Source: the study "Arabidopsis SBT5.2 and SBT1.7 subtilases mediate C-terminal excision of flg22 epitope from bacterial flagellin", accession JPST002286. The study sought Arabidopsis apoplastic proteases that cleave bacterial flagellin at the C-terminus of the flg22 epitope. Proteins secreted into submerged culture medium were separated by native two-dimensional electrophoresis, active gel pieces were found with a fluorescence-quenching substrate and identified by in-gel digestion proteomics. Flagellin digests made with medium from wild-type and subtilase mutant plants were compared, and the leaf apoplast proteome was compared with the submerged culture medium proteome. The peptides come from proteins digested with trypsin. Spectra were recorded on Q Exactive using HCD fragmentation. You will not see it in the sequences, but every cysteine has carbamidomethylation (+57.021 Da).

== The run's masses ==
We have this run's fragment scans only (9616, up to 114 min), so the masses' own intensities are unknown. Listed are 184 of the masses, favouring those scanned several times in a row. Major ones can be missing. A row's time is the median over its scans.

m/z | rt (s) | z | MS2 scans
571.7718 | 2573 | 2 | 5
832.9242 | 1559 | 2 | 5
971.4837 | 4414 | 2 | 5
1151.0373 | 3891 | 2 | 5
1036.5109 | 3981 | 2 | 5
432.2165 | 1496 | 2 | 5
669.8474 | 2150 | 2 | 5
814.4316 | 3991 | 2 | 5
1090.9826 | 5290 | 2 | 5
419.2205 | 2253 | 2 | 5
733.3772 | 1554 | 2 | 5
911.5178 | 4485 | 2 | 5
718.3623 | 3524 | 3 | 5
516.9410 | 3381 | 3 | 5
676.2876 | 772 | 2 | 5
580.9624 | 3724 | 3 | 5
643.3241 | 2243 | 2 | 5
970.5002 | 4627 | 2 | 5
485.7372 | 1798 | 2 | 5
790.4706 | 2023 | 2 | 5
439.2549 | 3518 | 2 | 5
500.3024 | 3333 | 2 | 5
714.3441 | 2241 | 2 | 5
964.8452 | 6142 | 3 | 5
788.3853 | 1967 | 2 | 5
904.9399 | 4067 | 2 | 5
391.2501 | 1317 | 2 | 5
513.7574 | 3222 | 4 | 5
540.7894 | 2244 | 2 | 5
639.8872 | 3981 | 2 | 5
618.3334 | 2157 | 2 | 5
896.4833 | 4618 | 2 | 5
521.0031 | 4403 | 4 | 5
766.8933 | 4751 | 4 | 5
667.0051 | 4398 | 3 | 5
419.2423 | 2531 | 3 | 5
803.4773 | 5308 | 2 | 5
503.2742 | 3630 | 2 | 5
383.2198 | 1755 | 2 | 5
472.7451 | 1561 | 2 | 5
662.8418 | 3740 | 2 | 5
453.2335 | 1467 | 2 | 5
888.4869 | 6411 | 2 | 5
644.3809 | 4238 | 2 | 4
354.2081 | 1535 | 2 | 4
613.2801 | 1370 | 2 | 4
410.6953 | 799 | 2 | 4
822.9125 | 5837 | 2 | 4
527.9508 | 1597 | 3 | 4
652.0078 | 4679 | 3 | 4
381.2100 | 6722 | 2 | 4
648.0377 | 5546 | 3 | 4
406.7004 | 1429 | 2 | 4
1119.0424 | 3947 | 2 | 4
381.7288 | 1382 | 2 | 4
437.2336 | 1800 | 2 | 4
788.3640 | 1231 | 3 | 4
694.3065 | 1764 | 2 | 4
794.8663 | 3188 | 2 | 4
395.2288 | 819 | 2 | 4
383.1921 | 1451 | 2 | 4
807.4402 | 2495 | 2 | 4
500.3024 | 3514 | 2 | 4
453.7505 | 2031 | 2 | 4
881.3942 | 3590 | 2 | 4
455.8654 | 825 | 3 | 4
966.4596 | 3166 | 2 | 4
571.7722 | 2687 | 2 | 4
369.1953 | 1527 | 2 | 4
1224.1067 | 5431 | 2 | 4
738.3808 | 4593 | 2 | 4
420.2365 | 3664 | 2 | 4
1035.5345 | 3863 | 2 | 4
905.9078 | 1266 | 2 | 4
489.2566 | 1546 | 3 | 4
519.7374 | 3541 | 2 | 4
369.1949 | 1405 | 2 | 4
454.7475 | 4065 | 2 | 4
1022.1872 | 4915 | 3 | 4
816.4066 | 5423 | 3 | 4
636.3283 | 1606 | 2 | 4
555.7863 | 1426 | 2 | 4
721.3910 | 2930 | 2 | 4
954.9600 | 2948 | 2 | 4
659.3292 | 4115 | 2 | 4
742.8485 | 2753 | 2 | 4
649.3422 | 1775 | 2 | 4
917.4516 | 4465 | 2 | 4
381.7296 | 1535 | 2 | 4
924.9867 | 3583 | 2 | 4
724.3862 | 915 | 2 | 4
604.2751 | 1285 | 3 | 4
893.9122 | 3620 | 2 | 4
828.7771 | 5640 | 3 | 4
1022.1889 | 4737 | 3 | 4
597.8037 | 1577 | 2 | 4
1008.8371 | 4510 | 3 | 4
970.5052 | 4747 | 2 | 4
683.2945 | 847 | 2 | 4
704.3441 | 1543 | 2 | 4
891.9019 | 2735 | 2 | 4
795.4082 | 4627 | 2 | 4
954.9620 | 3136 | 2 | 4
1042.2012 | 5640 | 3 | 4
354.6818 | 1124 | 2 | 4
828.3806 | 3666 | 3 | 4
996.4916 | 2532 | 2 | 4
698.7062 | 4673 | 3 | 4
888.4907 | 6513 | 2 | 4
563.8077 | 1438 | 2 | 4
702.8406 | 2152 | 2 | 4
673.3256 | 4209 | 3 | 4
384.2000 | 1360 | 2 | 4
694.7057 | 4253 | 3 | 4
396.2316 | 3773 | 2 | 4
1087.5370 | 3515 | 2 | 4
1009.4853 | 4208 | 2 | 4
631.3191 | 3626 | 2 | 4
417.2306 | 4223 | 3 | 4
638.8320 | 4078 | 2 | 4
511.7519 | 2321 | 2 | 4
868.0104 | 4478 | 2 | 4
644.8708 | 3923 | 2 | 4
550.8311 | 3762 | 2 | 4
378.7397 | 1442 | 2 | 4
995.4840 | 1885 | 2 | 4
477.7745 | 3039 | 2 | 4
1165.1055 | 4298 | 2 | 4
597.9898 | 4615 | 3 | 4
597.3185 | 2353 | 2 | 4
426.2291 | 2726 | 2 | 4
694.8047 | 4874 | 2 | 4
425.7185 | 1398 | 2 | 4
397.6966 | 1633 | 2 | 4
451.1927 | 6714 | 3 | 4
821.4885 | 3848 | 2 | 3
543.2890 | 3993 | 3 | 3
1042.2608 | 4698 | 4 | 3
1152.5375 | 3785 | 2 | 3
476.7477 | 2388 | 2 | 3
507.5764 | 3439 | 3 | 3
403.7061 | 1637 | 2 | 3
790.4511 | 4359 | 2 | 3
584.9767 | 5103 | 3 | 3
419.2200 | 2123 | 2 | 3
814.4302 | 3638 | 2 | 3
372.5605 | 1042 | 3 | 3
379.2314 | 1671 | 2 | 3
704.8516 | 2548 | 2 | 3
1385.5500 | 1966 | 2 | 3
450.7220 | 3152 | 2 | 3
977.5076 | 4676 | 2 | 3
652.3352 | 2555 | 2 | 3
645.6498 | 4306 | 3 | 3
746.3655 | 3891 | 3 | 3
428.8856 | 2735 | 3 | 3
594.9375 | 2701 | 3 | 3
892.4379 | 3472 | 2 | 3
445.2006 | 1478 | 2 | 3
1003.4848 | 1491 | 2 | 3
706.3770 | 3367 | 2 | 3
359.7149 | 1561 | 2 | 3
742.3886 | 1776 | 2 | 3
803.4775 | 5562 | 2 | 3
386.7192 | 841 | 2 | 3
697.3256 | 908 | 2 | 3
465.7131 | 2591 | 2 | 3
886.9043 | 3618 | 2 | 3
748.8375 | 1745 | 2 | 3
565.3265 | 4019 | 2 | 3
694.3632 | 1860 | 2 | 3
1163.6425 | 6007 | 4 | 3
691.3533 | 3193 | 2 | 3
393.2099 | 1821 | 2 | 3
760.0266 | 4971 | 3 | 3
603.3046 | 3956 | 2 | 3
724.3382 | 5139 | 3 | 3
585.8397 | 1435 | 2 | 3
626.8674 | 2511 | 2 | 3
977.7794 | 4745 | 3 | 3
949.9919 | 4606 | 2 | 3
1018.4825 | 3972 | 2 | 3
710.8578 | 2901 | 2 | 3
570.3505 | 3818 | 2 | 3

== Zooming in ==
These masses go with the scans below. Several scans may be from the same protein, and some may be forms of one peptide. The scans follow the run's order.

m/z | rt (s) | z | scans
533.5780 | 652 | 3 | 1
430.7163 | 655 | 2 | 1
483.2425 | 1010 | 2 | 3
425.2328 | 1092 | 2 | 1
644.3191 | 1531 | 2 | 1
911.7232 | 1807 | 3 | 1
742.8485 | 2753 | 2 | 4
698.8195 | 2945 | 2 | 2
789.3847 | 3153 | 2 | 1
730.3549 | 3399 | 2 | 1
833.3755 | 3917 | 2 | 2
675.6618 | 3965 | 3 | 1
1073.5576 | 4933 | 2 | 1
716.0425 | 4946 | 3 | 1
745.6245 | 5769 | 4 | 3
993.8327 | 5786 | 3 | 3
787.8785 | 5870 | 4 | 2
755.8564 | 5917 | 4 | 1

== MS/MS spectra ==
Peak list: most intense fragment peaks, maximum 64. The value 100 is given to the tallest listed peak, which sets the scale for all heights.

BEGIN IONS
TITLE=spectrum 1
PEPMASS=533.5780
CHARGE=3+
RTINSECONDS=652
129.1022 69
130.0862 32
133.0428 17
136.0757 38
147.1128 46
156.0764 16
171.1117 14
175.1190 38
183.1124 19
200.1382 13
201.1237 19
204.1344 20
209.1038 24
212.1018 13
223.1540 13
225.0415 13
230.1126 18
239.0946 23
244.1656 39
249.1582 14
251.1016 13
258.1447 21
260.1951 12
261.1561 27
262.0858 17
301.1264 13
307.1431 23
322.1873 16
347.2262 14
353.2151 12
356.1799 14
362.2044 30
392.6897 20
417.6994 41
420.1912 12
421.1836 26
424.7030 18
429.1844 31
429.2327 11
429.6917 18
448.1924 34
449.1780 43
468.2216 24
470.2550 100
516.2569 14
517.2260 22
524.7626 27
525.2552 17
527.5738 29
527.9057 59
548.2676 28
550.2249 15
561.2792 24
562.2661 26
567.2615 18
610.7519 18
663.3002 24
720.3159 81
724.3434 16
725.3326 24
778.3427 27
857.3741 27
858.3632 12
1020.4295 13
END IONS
Peptide: QEAHIYHGDGETGGK
How sure: firm
Explained peaks: 147.11 y1 | 204.13 y2 | 261.16 y3 | 362.20 y4 | 548.27 y6 | 663.30 y7 | 720.32 y8 | 857.37 y9 | 1020.43 y10 | 567.26 y11^2 | 129.10 y1-H2O | 130.09 y1-NH3 | 448.19 b4-H2O | 449.18 b4-NH3 | 561.28 b5-H2O | 562.27 b5-NH3 | 724.34 b6-H2O | 725.33 b6-NH3 | 517.23 b9-H2O^2 | 610.75 b11-NH3^2 | 230.11 a2 | 527.57 prec-H2O^3 | 527.91 prec-NH3^3 | 209.10 internal AH | 322.19 internal AHI | 136.08 immonium Y

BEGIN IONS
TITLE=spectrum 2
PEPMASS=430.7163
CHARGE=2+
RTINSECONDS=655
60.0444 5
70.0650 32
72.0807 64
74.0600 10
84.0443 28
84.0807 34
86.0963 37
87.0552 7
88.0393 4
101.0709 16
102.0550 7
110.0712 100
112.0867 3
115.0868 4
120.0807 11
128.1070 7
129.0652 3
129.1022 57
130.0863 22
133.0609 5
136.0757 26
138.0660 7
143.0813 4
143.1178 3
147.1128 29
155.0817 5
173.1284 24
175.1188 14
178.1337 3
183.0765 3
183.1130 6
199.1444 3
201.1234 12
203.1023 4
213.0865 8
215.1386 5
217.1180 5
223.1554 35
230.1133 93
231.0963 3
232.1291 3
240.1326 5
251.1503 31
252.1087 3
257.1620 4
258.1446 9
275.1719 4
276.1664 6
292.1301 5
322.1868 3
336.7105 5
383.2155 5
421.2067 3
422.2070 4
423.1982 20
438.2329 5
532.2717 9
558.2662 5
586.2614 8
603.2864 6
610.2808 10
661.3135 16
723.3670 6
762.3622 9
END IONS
Peptide: HLGDYQK
How sure: firm
Explained peaks: 147.11 y1 | 275.17 y2 | 438.23 y3 | 610.28 y5 | 723.37 y6 | 251.15 b2 | 423.20 b4 | 586.26 b5 | 129.10 y1-H2O | 130.09 y1-NH3 | 257.16 y2-H2O | 258.14 y2-NH3 | 421.21 y3-NH3 | 223.16 a2 | 558.27 a5 | 422.21 prec-NH3^2 | 84.04 immonium Q-NH3 | 84.08 immonium K-NH3 | 86.10 immonium L/I | 88.04 immonium D | 101.07 immonium Q | 110.07 immonium H | 136.08 immonium Y

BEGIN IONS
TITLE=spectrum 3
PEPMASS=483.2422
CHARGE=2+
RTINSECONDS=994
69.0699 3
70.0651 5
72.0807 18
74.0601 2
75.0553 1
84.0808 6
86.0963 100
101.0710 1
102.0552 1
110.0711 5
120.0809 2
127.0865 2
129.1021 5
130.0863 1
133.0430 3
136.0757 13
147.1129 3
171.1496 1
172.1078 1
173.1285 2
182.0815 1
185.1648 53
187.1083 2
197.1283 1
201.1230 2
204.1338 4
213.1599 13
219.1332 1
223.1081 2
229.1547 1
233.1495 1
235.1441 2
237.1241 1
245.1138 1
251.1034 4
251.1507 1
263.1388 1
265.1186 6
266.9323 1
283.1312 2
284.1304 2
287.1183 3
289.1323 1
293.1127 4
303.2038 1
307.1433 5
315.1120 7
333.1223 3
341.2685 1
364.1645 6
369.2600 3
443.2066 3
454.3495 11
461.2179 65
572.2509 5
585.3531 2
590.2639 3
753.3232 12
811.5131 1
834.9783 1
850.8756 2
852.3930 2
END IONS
Peptide: IVYEPGCK
How sure: firm
Explained peaks: 147.11 y1 | 307.14 y2 | 364.16 y3 | 461.22 y4 | 590.26 y5 | 753.32 y6 | 852.39 y7 | 213.16 b2 | 129.10 y1-H2O | 130.09 y1-NH3 | 289.13 y2-H2O | 443.21 y4-H2O | 572.25 y5-H2O | 287.12 y5-NH3^2 | 185.16 a2 | 235.14 internal VY-CO | 263.14 internal VY | 265.12 internal YE-CO | 293.11 internal YE | 315.11 internal PGC | 70.07 immonium P | 72.08 immonium V | 84.08 immonium K-NH3 | 86.10 immonium L/I | 102.06 immonium E | 133.04 immonium C(cam) | 136.08 immonium Y

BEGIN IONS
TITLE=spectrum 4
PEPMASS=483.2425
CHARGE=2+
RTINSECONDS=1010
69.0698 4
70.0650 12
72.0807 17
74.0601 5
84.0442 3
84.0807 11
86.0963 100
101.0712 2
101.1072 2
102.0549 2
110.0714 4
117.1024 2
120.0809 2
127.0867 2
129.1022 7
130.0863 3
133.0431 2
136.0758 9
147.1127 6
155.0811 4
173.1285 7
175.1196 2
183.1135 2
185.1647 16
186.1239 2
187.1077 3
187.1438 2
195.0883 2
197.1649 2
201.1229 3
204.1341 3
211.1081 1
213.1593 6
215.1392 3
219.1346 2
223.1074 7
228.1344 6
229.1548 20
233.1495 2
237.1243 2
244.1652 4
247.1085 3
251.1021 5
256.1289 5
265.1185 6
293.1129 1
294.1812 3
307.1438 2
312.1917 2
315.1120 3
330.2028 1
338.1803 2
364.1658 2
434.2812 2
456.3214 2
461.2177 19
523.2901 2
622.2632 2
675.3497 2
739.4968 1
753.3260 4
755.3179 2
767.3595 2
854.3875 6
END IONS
The same precursor as scan 3 and at about the same time. The peaks in common include scan 3's b2, y1, y2, y3, y4 and y6.
Peptide: IVYEPGCK
How sure: firm
Explained peaks: 147.11 y1 | 307.14 y2 | 364.17 y3 | 461.22 y4 | 753.33 y6 | 213.16 b2 | 129.10 y1-H2O | 130.09 y1-NH3 | 185.16 a2 | 127.09 internal PG-CO | 155.08 internal PG | 265.12 internal YE-CO | 293.11 internal YE | 315.11 internal PGC | 70.07 immonium P | 72.08 immonium V | 84.04 immonium E-H2O | 84.08 immonium K-NH3 | 86.10 immonium L/I | 101.11 immonium K | 102.05 immonium E | 133.04 immonium C(cam) | 136.08 immonium Y

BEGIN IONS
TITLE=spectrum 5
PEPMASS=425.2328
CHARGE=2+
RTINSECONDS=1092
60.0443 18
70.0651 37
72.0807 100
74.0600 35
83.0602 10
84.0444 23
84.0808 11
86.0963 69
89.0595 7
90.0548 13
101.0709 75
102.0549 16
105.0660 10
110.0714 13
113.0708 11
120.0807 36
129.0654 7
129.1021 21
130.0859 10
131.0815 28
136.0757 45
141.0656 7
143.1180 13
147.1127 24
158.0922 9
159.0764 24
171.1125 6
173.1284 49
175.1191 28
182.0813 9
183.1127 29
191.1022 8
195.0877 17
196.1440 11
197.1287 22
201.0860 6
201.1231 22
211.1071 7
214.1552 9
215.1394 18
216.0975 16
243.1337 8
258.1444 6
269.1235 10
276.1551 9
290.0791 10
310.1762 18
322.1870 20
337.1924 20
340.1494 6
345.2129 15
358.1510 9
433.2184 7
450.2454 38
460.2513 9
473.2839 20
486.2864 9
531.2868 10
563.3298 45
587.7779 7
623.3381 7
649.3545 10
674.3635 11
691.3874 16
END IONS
Peptide: ASQIQFR
How sure: firm
Explained peaks: 175.12 y1 | 322.19 y2 | 450.25 y3 | 563.33 y4 | 691.39 y5 | 159.08 b2 | 158.09 y1-NH3 | 433.22 y3-NH3 | 674.36 y5-NH3 | 141.07 b2-H2O | 269.12 b3-H2O | 131.08 a2 | 60.04 immonium S | 84.04 immonium Q-NH3 | 86.10 immonium L/I | 101.07 immonium Q | 120.08 immonium F

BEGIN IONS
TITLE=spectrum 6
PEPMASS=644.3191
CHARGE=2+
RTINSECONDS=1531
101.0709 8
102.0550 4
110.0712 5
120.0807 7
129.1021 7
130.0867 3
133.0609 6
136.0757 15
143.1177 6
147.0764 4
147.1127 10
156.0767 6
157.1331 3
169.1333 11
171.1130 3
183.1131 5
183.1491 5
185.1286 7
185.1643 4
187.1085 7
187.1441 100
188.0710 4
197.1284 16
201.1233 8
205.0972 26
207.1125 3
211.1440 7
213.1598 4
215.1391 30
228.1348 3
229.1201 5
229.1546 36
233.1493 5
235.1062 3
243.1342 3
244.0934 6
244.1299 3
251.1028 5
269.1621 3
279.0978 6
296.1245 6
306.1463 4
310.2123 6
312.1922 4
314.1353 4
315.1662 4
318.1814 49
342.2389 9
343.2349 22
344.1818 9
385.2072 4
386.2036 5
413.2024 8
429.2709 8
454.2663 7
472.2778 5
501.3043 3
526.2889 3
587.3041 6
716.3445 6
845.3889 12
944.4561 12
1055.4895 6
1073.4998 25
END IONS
Peptide: TIEVEEDEPVK
How sure: firm
Explained peaks: 147.11 y1 | 343.23 y3 | 472.28 y4 | 587.30 y5 | 716.34 y6 | 845.39 y7 | 944.46 y8 | 1073.50 y9 | 215.14 b2 | 344.18 b3 | 129.10 y1-H2O | 130.09 y1-NH3 | 229.15 y2-NH3 | 454.27 y4-H2O | 1055.49 y9-H2O | 197.13 b2-H2O | 187.14 a2 | 201.12 internal EV-CO | 229.12 internal EV | 243.13 internal IE | 102.06 immonium E

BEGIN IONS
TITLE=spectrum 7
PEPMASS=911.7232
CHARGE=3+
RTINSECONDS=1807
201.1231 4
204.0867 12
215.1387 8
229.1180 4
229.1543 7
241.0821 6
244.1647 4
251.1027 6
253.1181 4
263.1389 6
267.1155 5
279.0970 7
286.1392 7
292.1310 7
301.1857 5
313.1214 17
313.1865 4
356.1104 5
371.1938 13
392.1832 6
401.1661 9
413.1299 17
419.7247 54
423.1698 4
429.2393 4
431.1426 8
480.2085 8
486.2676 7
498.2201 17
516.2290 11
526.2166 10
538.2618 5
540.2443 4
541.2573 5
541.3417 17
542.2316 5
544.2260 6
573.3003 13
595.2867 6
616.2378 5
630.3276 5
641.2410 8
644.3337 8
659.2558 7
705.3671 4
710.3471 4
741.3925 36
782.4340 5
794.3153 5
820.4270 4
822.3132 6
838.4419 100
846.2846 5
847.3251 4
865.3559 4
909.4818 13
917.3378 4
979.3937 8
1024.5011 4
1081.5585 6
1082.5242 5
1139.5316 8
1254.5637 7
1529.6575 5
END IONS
Peptide: MYQGAGGEAGGPGASGMDDDAPPASGGAGPK
How sure: firm
Explained peaks: 244.16 y2 | 301.19 y3 | 429.24 y5 | 486.27 y6 | 573.30 y7 | 644.33 y8 | 741.39 y9 | 371.19 y9^2 | 838.44 y10 | 419.72 y10^2 | 909.48 y11 | 1024.50 y12 | 1139.53 y13 | 1254.56 y14 | 1529.66 y17 | 423.17 b3 | 794.32 b8 | 865.36 b9 | 979.39 b11 | 820.43 y10-H2O | 847.33 b9-H2O | 267.12 a2 | 292.13 internal YQ

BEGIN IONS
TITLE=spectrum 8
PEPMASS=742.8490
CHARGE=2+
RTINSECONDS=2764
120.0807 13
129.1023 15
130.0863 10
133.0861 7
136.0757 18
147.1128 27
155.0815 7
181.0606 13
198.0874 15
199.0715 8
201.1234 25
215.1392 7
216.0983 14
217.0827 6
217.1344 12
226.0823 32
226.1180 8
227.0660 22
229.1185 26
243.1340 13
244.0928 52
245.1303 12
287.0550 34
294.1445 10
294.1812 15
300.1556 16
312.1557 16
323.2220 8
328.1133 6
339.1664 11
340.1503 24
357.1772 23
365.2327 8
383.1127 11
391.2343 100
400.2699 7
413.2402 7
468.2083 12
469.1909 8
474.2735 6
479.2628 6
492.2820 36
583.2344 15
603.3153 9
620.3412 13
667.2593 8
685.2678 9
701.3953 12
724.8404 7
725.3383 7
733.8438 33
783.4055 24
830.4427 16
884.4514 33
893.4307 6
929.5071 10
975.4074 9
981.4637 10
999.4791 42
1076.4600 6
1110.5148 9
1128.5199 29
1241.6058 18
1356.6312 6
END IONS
Peptide: QDLEDTYQTPFK
How sure: firm
Explained peaks: 147.11 y1 | 294.18 y2 | 391.23 y3 | 492.28 y4 | 620.34 y5 | 783.41 y6 | 884.45 y7 | 999.48 y8 | 1128.52 y9 | 1241.61 y10 | 1356.63 y11 | 244.09 b2 | 357.18 b3 | 129.10 y1-H2O | 130.09 y1-NH3 | 474.27 y4-H2O | 603.32 y5-NH3 | 981.46 y8-H2O | 1110.51 y9-H2O | 226.08 b2-H2O | 227.07 b2-NH3 | 339.17 b3-H2O | 340.15 b3-NH3 | 468.21 b4-H2O | 469.19 b4-NH3 | 583.23 b5-H2O | 685.27 b6-NH3 | 975.41 b8-H2O | 1076.46 b9-H2O | 216.10 a2 | 733.84 prec-H2O^2 | 199.07 internal DT-H2O | 201.12 internal DL-CO | 215.14 internal LE-CO | 217.08 internal DT | 217.13 internal PF-CO | 229.12 internal DL | 243.13 internal LE | 245.13 internal PF | 120.08 immonium F | 136.08 immonium Y

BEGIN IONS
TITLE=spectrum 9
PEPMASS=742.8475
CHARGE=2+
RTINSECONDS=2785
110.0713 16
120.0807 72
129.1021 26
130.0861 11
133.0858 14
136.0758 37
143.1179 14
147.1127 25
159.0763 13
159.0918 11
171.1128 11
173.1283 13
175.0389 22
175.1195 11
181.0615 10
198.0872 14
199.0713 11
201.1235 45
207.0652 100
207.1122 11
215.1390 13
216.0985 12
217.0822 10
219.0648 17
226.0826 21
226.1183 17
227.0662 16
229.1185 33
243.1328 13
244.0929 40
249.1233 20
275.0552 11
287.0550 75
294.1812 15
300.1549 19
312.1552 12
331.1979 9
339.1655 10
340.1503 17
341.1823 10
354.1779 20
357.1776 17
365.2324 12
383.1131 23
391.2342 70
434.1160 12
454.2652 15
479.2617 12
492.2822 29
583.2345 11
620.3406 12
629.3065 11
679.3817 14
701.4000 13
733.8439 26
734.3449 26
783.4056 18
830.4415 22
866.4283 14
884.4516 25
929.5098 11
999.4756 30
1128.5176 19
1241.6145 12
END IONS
The same precursor as scan 8 and at about the same time. Recurring here: scan 8's y3, y4, y5, y6, y7, y8, y9 and y10.
Peptide: QDLEDTYQTPFK
How sure: firm
Explained peaks: 147.11 y1 | 294.18 y2 | 391.23 y3 | 492.28 y4 | 620.34 y5 | 783.41 y6 | 884.45 y7 | 999.48 y8 | 1128.52 y9 | 1241.61 y10 | 244.09 b2 | 357.18 b3 | 129.10 y1-H2O | 130.09 y1-NH3 | 226.08 b2-H2O | 227.07 b2-NH3 | 339.17 b3-H2O | 340.15 b3-NH3 | 583.23 b5-H2O | 216.10 a2 | 733.84 prec-H2O^2 | 199.07 internal DT-H2O | 201.12 internal DL-CO | 215.14 internal LE-CO | 217.08 internal DT | 229.12 internal DL | 243.13 internal LE | 120.08 immonium F | 136.08 immonium Y | 734.34 prec-H2O^2 M+1

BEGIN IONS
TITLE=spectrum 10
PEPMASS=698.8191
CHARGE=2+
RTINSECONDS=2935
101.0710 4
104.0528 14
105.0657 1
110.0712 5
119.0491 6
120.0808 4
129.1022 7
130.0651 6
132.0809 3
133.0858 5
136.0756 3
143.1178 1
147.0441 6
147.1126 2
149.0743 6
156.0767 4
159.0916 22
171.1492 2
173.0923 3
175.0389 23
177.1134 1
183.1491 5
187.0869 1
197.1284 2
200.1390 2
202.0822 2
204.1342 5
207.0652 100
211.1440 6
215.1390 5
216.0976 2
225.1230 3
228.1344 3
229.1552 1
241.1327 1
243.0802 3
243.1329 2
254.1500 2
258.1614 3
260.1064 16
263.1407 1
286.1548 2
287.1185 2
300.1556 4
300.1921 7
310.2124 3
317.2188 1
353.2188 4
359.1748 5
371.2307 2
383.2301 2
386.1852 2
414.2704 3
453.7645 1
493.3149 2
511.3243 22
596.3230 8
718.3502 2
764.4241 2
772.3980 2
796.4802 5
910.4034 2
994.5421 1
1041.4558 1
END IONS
Peptide: AGLNMNCGDFLGK
How sure: good
Explained peaks: 147.11 y1 | 204.13 y2 | 317.22 y3 | 910.40 y8 | 1041.46 y9 | 129.10 y1-H2O | 300.19 y3-NH3 | 101.07 a2 | 104.05 immonium M | 120.08 immonium F

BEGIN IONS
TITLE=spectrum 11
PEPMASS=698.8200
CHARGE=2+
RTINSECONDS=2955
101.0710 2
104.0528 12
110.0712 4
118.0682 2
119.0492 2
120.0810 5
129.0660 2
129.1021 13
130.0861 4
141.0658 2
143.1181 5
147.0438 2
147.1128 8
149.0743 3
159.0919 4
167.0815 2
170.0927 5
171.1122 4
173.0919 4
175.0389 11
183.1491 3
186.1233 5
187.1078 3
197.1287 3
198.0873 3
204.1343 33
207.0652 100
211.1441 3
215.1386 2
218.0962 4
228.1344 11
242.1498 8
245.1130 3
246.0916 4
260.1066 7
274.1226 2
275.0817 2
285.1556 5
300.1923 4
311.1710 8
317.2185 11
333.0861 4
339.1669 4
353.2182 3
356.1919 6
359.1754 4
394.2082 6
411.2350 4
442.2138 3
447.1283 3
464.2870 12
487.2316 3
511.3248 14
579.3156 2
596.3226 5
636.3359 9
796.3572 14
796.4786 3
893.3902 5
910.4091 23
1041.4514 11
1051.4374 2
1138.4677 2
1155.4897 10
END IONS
The same precursor as scan 10 and at about the same time. The peaks in common include scan 10's y1, y2, y3, y8 and y9.
Peptide: AGLNMNCGDFLGK
How sure: firm
Explained peaks: 147.11 y1 | 204.13 y2 | 317.22 y3 | 464.29 y4 | 579.32 y5 | 636.34 y6 | 910.41 y8 | 1041.45 y9 | 1155.49 y10 | 129.07 b2 | 242.15 b3 | 356.19 b4 | 487.23 b5 | 129.10 y1-H2O | 130.09 y1-NH3 | 186.12 y2-H2O | 187.11 y2-NH3 | 300.19 y3-NH3 | 893.39 y8-NH3 | 1138.47 y10-NH3 | 339.17 b4-NH3 | 101.07 a2 | 143.12 internal GL-CO | 171.11 internal GL | 218.10 internal NM-CO | 228.13 internal LN | 246.09 internal NM | 275.08 internal NC | 285.16 internal GLN | 333.09 internal CGD | 359.18 internal LNM | 447.13 internal NCGD | 104.05 immonium M | 120.08 immonium F

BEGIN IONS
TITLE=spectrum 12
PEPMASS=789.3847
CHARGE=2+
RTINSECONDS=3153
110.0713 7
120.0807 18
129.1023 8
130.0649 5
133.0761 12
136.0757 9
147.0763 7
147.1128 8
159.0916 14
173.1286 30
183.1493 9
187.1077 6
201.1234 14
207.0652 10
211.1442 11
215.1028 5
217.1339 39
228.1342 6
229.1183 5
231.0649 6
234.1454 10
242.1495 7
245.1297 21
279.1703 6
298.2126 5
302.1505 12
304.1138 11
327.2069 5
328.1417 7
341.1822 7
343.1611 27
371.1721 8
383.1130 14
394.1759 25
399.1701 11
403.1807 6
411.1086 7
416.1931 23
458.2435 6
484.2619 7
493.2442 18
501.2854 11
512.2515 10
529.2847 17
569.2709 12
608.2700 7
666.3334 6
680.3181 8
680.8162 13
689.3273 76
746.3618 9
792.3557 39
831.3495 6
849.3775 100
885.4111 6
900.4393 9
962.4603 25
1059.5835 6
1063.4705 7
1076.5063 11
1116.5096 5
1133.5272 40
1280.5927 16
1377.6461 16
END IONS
Peptide: SLPFGNLGPSDVCSK
How sure: firm
Explained peaks: 147.11 y1 | 234.15 y2 | 394.18 y3 | 493.24 y4 | 608.27 y5 | 792.36 y7 | 849.38 y8 | 962.46 y9 | 1076.51 y10 | 1133.53 y11 | 1280.59 y12 | 1377.65 y13 | 689.33 y13^2 | 201.12 b2 | 129.10 y1-H2O | 1116.51 y11-NH3 | 680.32 y13-H2O^2 | 680.82 y13-NH3^2 | 173.13 a2 | 183.15 internal LP-CO | 187.11 internal DV-CO | 211.14 internal LP | 215.10 internal DV | 217.13 internal PF-CO | 228.13 internal NL | 245.13 internal PF | 302.15 internal PFG | 416.19 internal PFGN | 120.08 immonium F

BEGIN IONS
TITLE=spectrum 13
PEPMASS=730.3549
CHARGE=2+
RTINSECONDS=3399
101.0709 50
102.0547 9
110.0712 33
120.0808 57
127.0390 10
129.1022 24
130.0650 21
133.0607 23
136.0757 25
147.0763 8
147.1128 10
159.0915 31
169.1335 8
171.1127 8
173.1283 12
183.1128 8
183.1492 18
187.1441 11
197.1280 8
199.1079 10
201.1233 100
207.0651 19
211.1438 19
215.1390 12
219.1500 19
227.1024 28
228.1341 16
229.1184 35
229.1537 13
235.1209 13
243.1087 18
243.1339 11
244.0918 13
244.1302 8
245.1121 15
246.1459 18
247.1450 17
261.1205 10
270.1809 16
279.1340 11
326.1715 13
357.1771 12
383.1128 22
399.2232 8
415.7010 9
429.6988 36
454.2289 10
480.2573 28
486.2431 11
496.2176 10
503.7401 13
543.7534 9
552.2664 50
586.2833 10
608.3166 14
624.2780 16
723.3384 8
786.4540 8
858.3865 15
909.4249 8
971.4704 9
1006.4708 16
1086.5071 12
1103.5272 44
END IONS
Peptide: DIQPPWDGAPHLN
How sure: firm
Explained peaks: 133.06 y1 | 246.15 y2 | 480.26 y4 | 608.32 y6 | 723.34 y7 | 1006.47 y9 | 503.74 y9^2 | 1103.53 y10 | 552.27 y10^2 | 229.12 b2 | 357.18 b3 | 454.23 b4 | 228.13 y2-H2O | 1086.51 y10-NH3 | 543.75 y10-NH3^2 | 201.12 a2 | 244.09 internal DGA | 496.22 internal PPWD | 624.28 internal PPWDGA | 101.07 immonium Q | 110.07 immonium H | 159.09 immonium W

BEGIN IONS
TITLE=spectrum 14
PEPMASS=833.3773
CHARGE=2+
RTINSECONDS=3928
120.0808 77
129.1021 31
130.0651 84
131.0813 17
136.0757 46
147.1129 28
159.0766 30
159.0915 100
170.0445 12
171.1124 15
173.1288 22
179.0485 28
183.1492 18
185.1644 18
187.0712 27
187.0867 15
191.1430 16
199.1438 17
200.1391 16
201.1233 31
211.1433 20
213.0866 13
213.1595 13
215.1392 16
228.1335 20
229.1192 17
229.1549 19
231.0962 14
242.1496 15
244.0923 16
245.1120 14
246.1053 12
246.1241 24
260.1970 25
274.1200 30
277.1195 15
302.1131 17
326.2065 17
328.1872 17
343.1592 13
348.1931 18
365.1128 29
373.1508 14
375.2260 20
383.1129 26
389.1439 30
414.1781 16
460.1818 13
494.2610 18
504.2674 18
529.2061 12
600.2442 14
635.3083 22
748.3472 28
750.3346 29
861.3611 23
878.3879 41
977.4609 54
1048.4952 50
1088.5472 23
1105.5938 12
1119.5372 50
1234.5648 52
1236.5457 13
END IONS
Peptide: SASWDAAVQDMEDLK
How sure: firm
Explained peaks: 147.11 y1 | 260.20 y2 | 375.23 y3 | 504.27 y4 | 635.31 y5 | 750.33 y6 | 878.39 y7 | 977.46 y8 | 1048.50 y9 | 1119.54 y10 | 1234.56 y11 | 159.08 b2 | 246.11 b3 | 129.10 y1-H2O | 861.36 y7-NH3 | 414.18 b4-H2O | 529.21 b5-H2O | 600.24 b6-H2O | 131.08 a2 | 242.15 internal AAV | 343.16 internal VQD | 373.15 internal WDA | 389.14 internal SWD | 460.18 internal ASWD | 159.09 immonium W

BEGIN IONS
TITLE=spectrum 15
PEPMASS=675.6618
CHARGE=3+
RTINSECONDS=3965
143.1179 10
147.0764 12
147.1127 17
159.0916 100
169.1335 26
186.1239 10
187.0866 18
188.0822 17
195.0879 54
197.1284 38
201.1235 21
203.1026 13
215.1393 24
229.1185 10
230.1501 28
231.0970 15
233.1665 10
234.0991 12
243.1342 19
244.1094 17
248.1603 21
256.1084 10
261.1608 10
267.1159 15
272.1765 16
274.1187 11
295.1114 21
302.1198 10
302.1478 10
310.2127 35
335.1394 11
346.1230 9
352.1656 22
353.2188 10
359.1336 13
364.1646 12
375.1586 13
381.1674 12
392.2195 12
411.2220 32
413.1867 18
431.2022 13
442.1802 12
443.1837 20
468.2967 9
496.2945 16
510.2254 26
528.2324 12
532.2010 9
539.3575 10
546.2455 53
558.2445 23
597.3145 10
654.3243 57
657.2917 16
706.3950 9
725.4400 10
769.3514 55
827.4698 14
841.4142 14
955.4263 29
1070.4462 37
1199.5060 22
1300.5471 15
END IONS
Peptide: TKPVLWTEDWDGWYTK
How sure: firm
Explained peaks: 147.11 y1 | 248.16 y2 | 411.22 y3 | 597.31 y4 | 654.32 y5 | 769.35 y6 | 955.43 y7 | 1070.45 y8 | 1199.51 y9 | 1300.55 y10 | 230.15 b2 | 539.36 b5 | 725.44 b6 | 310.21 internal PVL | 346.12 internal TED | 359.13 internal WDG | 496.29 internal PVLW | 532.20 internal WTED | 159.09 immonium W

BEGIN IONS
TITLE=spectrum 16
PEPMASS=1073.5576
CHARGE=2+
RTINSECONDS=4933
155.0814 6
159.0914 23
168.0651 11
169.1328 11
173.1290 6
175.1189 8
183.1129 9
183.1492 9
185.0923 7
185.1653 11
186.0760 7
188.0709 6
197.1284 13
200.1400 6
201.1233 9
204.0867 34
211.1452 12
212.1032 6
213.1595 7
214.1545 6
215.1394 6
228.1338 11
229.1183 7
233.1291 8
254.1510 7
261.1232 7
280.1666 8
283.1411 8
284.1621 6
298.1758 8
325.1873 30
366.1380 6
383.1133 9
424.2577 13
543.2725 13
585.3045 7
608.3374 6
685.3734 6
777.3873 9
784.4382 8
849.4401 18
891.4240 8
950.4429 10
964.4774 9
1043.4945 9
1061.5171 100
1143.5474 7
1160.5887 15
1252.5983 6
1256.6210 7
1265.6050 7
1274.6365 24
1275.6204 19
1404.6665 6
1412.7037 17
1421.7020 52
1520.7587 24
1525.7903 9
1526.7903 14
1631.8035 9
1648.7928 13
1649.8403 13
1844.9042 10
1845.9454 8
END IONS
Peptide: VTTPVQVFNVPDNWNLFR
How sure: firm
Explained peaks: 175.12 y1 | 849.44 y6 | 964.48 y7 | 1061.52 y8 | 1160.59 y9 | 1274.64 y10 | 1421.70 y11 | 1520.76 y12 | 201.12 b2 | 1043.49 y8-H2O | 1143.55 y9-NH3 | 1256.62 y10-H2O | 1404.67 y11-NH3 | 1631.80 y13-NH3 | 183.11 b2-H2O | 284.16 b3-H2O | 608.34 b6-H2O | 173.13 a2 | 169.13 internal PV-CO | 197.13 internal PV | 200.14 internal VQ-CO | 228.13 internal VQ | 280.17 internal TPV-H2O | 298.18 internal TPV | 325.19 internal PVQ | 424.26 internal PVQV | 159.09 immonium W

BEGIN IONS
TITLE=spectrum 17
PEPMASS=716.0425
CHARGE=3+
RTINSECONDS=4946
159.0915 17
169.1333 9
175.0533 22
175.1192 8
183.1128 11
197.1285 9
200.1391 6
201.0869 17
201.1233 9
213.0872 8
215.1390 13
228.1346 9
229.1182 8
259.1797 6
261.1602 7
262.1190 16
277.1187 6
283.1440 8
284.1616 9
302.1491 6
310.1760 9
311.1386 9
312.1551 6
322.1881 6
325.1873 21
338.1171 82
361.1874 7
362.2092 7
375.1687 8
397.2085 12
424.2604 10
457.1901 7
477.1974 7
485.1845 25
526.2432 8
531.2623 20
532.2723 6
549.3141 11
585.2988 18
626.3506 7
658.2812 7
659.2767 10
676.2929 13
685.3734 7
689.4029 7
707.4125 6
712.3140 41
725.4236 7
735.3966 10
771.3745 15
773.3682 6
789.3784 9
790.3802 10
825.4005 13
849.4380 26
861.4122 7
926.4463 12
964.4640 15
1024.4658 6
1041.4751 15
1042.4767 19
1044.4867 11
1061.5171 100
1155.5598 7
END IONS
The same neutral mass as scan 16, at another charge and at about the same time. The peaks in common include that scan's b2, y1, y6, y7 and y8.
Peptide: VTTPVQVFNVPDNWNLFR
How sure: firm
Explained peaks: 175.12 y1 | 322.19 y2 | 549.31 y4 | 735.40 y5 | 849.44 y6 | 964.46 y7 | 1061.52 y8 | 531.26 y8^2 | 201.12 b2 | 626.35 b6 | 725.42 b7 | 1044.49 y8-NH3 | 183.11 b2-H2O | 284.16 b3-H2O | 707.41 b7-H2O | 312.16 internal VPD | 325.19 internal PVQ | 361.19 internal VFN | 159.09 immonium W
Apparently also in the isolation window: QAFEEAIAELDTLGEESYK, charge 3, m/z 715.01; its peaks: 310.18 y2 | 397.21 y3 | 676.29 b6 | 712.31 y6 | 789.38 b7 | 825.40 y7 | 926.45 y8 | 1041.48 y9

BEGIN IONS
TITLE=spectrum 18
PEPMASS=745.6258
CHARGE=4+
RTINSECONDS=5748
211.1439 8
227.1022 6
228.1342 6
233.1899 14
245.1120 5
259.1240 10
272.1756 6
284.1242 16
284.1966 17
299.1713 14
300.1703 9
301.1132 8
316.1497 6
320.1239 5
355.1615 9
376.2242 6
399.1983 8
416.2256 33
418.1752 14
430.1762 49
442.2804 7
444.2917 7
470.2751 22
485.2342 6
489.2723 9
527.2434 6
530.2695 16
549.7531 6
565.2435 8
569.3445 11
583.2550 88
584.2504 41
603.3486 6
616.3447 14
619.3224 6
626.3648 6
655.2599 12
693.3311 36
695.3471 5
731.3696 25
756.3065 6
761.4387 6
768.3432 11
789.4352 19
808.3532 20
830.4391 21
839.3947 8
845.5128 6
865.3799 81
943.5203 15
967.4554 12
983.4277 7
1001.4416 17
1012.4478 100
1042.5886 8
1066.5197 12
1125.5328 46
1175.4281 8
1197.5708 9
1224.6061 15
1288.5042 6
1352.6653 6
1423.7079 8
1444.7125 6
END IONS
Peptide: AVLWVGYPGEAGGDAIAQVIFGDYNPSGR
How sure: good
Explained peaks: 416.23 y4 | 530.27 y5 | 693.33 y6 | 808.35 y7 | 865.38 y8 | 1012.45 y9 | 1125.53 y10 | 1224.61 y11 | 1352.67 y12 | 1423.71 y13 | 284.20 b3 | 470.28 b4 | 569.34 b5 | 626.36 b6 | 789.44 b7 | 399.20 y4-NH3 | 1197.57 y24-NH3^2 | 442.28 a4 | 761.44 a7 | 228.13 internal QV | 272.18 internal LW-CO | 284.12 internal PGE | 299.17 internal AQV | 300.17 internal LW | 301.11 internal AGGD | 320.12 internal FGD | 355.16 internal PGEA

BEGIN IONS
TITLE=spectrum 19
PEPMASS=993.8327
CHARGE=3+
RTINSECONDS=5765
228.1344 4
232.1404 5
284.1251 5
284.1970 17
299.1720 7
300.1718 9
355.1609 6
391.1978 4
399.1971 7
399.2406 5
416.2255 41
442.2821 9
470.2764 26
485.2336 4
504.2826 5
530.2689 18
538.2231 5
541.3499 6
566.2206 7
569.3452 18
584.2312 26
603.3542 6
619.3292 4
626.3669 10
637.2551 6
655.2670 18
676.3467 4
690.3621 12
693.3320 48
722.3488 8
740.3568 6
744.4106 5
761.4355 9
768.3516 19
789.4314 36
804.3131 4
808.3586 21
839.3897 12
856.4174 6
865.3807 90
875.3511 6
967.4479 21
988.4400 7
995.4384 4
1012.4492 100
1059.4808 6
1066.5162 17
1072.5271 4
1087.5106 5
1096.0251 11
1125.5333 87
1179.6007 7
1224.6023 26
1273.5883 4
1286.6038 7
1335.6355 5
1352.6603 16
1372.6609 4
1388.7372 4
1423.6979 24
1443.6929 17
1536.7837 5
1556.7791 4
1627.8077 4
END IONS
The same neutral mass as scan 18, in a different charge state and at about the same time. Recurring here: that scan's y6, y7, y8, y9, y10, y11, y12 and y13.
Peptide: AVLWVGYPGEAGGDAIAQVIFGDYNPSGR
How sure: good
Explained peaks: 232.14 y2 | 416.23 y4 | 530.27 y5 | 693.33 y6 | 808.36 y7 | 865.38 y8 | 1012.45 y9 | 1125.53 y10 | 1224.60 y11 | 1352.66 y12 | 1423.70 y13 | 1536.78 y14 | 1096.03 y22^2 | 284.20 b3 | 470.28 b4 | 569.35 b5 | 626.37 b6 | 789.43 b7 | 1372.66 b14 | 1443.69 b15 | 1556.78 b16 | 1627.81 b17 | 399.20 y4-NH3 | 1335.64 y12-NH3 | 1087.51 y22-NH3^2 | 442.28 a4 | 541.35 a5 | 761.44 a7 | 228.13 internal QV | 284.13 internal PGE | 299.17 internal AQV | 300.17 internal LW | 355.16 internal PGEA | 399.24 internal VLW

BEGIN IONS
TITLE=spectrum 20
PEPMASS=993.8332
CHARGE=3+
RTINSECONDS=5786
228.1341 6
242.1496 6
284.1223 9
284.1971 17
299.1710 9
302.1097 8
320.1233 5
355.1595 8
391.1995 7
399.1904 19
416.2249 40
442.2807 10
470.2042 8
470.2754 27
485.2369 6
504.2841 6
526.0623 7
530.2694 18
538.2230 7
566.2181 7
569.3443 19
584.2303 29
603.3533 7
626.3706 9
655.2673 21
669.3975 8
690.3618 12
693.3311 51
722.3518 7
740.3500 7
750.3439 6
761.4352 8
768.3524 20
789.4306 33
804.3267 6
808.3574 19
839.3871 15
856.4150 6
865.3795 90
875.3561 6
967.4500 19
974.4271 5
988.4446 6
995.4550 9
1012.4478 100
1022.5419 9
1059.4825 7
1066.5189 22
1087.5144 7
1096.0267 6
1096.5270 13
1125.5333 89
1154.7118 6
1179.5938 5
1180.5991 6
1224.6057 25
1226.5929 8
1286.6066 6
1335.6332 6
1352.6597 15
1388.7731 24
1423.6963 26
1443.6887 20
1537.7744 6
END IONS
Same precursor as scan 19 and at about the same time. Shared peaks include that scan's y7, y8, y9, y10, y11, y12, y13 and y22^2.
Peptide: AVLWVGYPGEAGGDAIAQVIFGDYNPSGR
How sure: good
Explained peaks: 416.22 y4 | 530.27 y5 | 693.33 y6 | 808.36 y7 | 865.38 y8 | 1012.45 y9 | 1125.53 y10 | 1224.61 y11 | 1352.66 y12 | 1423.70 y13 | 1096.03 y22^2 | 284.20 b3 | 470.28 b4 | 569.34 b5 | 626.37 b6 | 789.43 b7 | 1443.69 b15 | 1335.63 y12-NH3 | 1087.51 y22-NH3^2 | 442.28 a4 | 761.44 a7 | 228.13 internal QV | 284.12 internal PGE | 299.17 internal AQV | 320.12 internal FGD | 355.16 internal PGEA | 1096.53 y22^2 M+1

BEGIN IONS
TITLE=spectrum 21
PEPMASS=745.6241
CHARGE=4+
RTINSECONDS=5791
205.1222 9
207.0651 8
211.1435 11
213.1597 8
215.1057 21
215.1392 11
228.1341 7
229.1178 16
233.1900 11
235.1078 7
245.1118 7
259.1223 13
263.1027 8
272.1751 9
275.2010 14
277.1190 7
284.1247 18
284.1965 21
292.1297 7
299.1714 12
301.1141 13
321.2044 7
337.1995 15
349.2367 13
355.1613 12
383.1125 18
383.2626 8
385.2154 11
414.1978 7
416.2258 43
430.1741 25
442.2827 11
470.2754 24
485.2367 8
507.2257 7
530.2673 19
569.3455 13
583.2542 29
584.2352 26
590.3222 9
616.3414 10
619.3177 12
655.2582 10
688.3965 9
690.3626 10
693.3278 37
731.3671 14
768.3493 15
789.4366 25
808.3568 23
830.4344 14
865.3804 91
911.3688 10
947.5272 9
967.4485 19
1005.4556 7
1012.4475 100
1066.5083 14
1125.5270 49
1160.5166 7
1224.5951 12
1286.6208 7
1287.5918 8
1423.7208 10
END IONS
The same precursor as scan 18. Recurring here: scan 18's y4, y5, y6, y7, y8, y9, y10 and y11.
Peptide: AVLWVGYPGEAGGDAIAQVIFGDYNPSGR
How sure: good
Explained peaks: 416.23 y4 | 530.27 y5 | 693.33 y6 | 808.36 y7 | 865.38 y8 | 1012.45 y9 | 1125.53 y10 | 1224.60 y11 | 284.20 b3 | 470.28 b4 | 569.35 b5 | 789.44 b7 | 442.28 a4 | 213.16 internal VL | 228.13 internal QV | 284.12 internal PGE | 299.17 internal AQV | 301.11 internal AGGD | 355.16 internal PGEA

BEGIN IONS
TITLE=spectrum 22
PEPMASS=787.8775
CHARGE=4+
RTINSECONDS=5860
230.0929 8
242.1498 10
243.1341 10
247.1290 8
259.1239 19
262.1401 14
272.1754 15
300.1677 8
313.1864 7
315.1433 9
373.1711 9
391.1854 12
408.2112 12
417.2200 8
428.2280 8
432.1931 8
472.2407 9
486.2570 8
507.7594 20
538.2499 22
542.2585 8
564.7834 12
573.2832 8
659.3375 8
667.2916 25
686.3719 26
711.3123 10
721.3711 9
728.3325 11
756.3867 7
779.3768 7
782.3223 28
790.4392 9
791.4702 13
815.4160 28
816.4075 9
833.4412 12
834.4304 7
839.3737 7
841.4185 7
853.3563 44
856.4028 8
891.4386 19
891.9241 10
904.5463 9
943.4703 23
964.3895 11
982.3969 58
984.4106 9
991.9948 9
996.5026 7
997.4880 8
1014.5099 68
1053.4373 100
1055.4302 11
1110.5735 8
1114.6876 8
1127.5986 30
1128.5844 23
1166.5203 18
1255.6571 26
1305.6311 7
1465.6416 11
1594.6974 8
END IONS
Peptide: KIEDSIEQAIQWLEGNQLAEADEFEDK
How sure: firm
Explained peaks: 262.14 y2 | 391.19 y3 | 538.25 y4 | 667.29 y5 | 782.32 y6 | 853.36 y7 | 982.40 y8 | 1053.44 y9 | 1166.52 y10 | 1465.64 y13 | 1594.70 y14 | 486.26 b4 | 573.28 b5 | 686.37 b6 | 815.42 b7 | 408.21 b7^2 | 943.47 b8 | 472.24 b8^2 | 1014.51 b9 | 507.76 b9^2 | 1127.60 b10 | 1255.66 b11 | 721.37 b12^2 | 991.99 b17^2 | 373.17 y3-H2O | 964.39 y8-H2O | 996.50 b9-H2O | 997.49 b9-NH3 | 1110.57 b10-NH3 | 242.15 internal IQ | 243.13 internal IE | 313.19 internal QAI | 315.14 internal QW | 428.23 internal IQW

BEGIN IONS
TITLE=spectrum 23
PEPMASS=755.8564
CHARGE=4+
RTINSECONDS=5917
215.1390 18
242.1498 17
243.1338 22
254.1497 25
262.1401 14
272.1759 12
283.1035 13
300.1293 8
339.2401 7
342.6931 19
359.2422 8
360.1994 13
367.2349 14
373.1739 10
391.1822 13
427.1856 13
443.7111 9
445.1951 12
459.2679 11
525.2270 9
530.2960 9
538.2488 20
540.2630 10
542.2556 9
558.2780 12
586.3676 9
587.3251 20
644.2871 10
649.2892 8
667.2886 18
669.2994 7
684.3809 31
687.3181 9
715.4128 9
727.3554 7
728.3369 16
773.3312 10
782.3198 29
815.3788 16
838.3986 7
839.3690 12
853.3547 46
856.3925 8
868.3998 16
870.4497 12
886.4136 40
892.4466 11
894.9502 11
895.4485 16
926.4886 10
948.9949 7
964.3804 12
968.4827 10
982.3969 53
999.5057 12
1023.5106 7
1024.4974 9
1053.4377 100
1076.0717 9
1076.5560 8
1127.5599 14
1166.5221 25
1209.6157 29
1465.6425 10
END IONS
Relative to scan 22, this peptide measures about 128.08 Da lighter. Shared peaks include scan 22's y4, y5, y6, y7, y8, y9, y10 and y13. Shifted by that mass: that scan's b5 to 445.20 (b4 here), b6 to 558.28 (b5 here), b7 to 687.32 (b6 here), b8 to 815.38 (b7 here), b9 to 886.41 (b8 here).
Peptide: IEDSIEQAIQWLEGNQLAEADEFEDK
How sure: firm
Explained peaks: 262.14 y2 | 391.18 y3 | 538.25 y4 | 667.29 y5 | 782.32 y6 | 853.35 y7 | 427.19 y7^2 | 982.40 y8 | 1053.44 y9 | 1166.52 y10 | 1465.64 y13 | 243.13 b2 | 445.20 b4 | 558.28 b5 | 687.32 b6 | 815.38 b7 | 886.41 b8 | 999.51 b9 | 1127.56 b10 | 373.17 y3-H2O | 649.29 y5-H2O | 964.38 y8-H2O | 540.26 b5-H2O | 669.30 b6-H2O | 868.40 b8-H2O | 215.14 a2 | 242.15 internal IQ | 300.13 internal GNQ

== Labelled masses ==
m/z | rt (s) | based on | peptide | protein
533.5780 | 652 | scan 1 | QEAHIYHGDGETGGK | BGAL9
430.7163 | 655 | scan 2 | HLGDYQK | FUC95A
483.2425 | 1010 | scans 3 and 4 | IVYEPGCK | BXL5
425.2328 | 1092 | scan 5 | ASQIQFR | BGAL6
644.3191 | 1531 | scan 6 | TIEVEEDEPVK | HSP90-5
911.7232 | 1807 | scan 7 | MYQGAGGEAGGPGASGMDDDAPPASGGAGPK | HSP70-1
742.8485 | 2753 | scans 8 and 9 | QDLEDTYQTPFK | BXL5
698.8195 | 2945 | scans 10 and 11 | AGLNMNCGDFLGK | BXL5
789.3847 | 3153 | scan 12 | SLPFGNLGPSDVCSK | BXL5
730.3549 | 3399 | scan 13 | DIQPPWDGAPHLN | FUC95A
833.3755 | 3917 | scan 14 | SASWDAAVQDMEDLK | OOP
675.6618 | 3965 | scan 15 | TKPVLWTEDWDGWYTK | BGAL9
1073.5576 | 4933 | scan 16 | VTTPVQVFNVPDNWNLFR | BGAL6
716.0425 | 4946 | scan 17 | VTTPVQVFNVPDNWNLFR | BGAL6
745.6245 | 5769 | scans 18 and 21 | AVLWVGYPGEAGGDAIAQVIFGDYNPSGR | BXL5
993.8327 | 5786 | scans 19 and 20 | AVLWVGYPGEAGGDAIAQVIFGDYNPSGR | BXL5
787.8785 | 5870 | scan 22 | KIEDSIEQAIQWLEGNQLAEADEFEDK | HSP70-1
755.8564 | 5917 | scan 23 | IEDSIEQAIQWLEGNQLAEADEFEDK | HSP70-1

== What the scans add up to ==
- Scans 1 and 15: 2 peptides of Beta-galactosidase 9 (BGAL9, Q9SCV3, Arabidopsis thaliana). These scans cover residues 256-271 and 372-386 of its 887 residues.
- Scans 2 and 13: 2 peptides of Alpha-L-fucosidase 2 (FUC95A, Q8L7W8, Arabidopsis thaliana). These scans cover residues 344-350 and 421-433 of its 843 residues.
- Scans 3, 4, 8, 9, 10, 11, 12, 18, 19, 20 and 21: 5 peptides of Probable beta-D-xylosidase 5 (BXL5, Q9LJN4, Arabidopsis thaliana). These scans cover residues 233-244, 318-330, 369-383, 455-462 and 549-577 of its 781 residues.
- Scans 5, 16 and 17: 2 peptides of Beta-galactosidase 6 (BGAL6, Q9FFN4, Arabidopsis thaliana). These scans cover residues 389-395 and 430-447 of its 718 residues.
- Scans 7, 22 and 23: 3 peptides of Heat shock 70 kDa protein 1 (HSP70-1, P22953, Arabidopsis thaliana). These scans cover residues 575-601 and 616-646 of its 651 residues.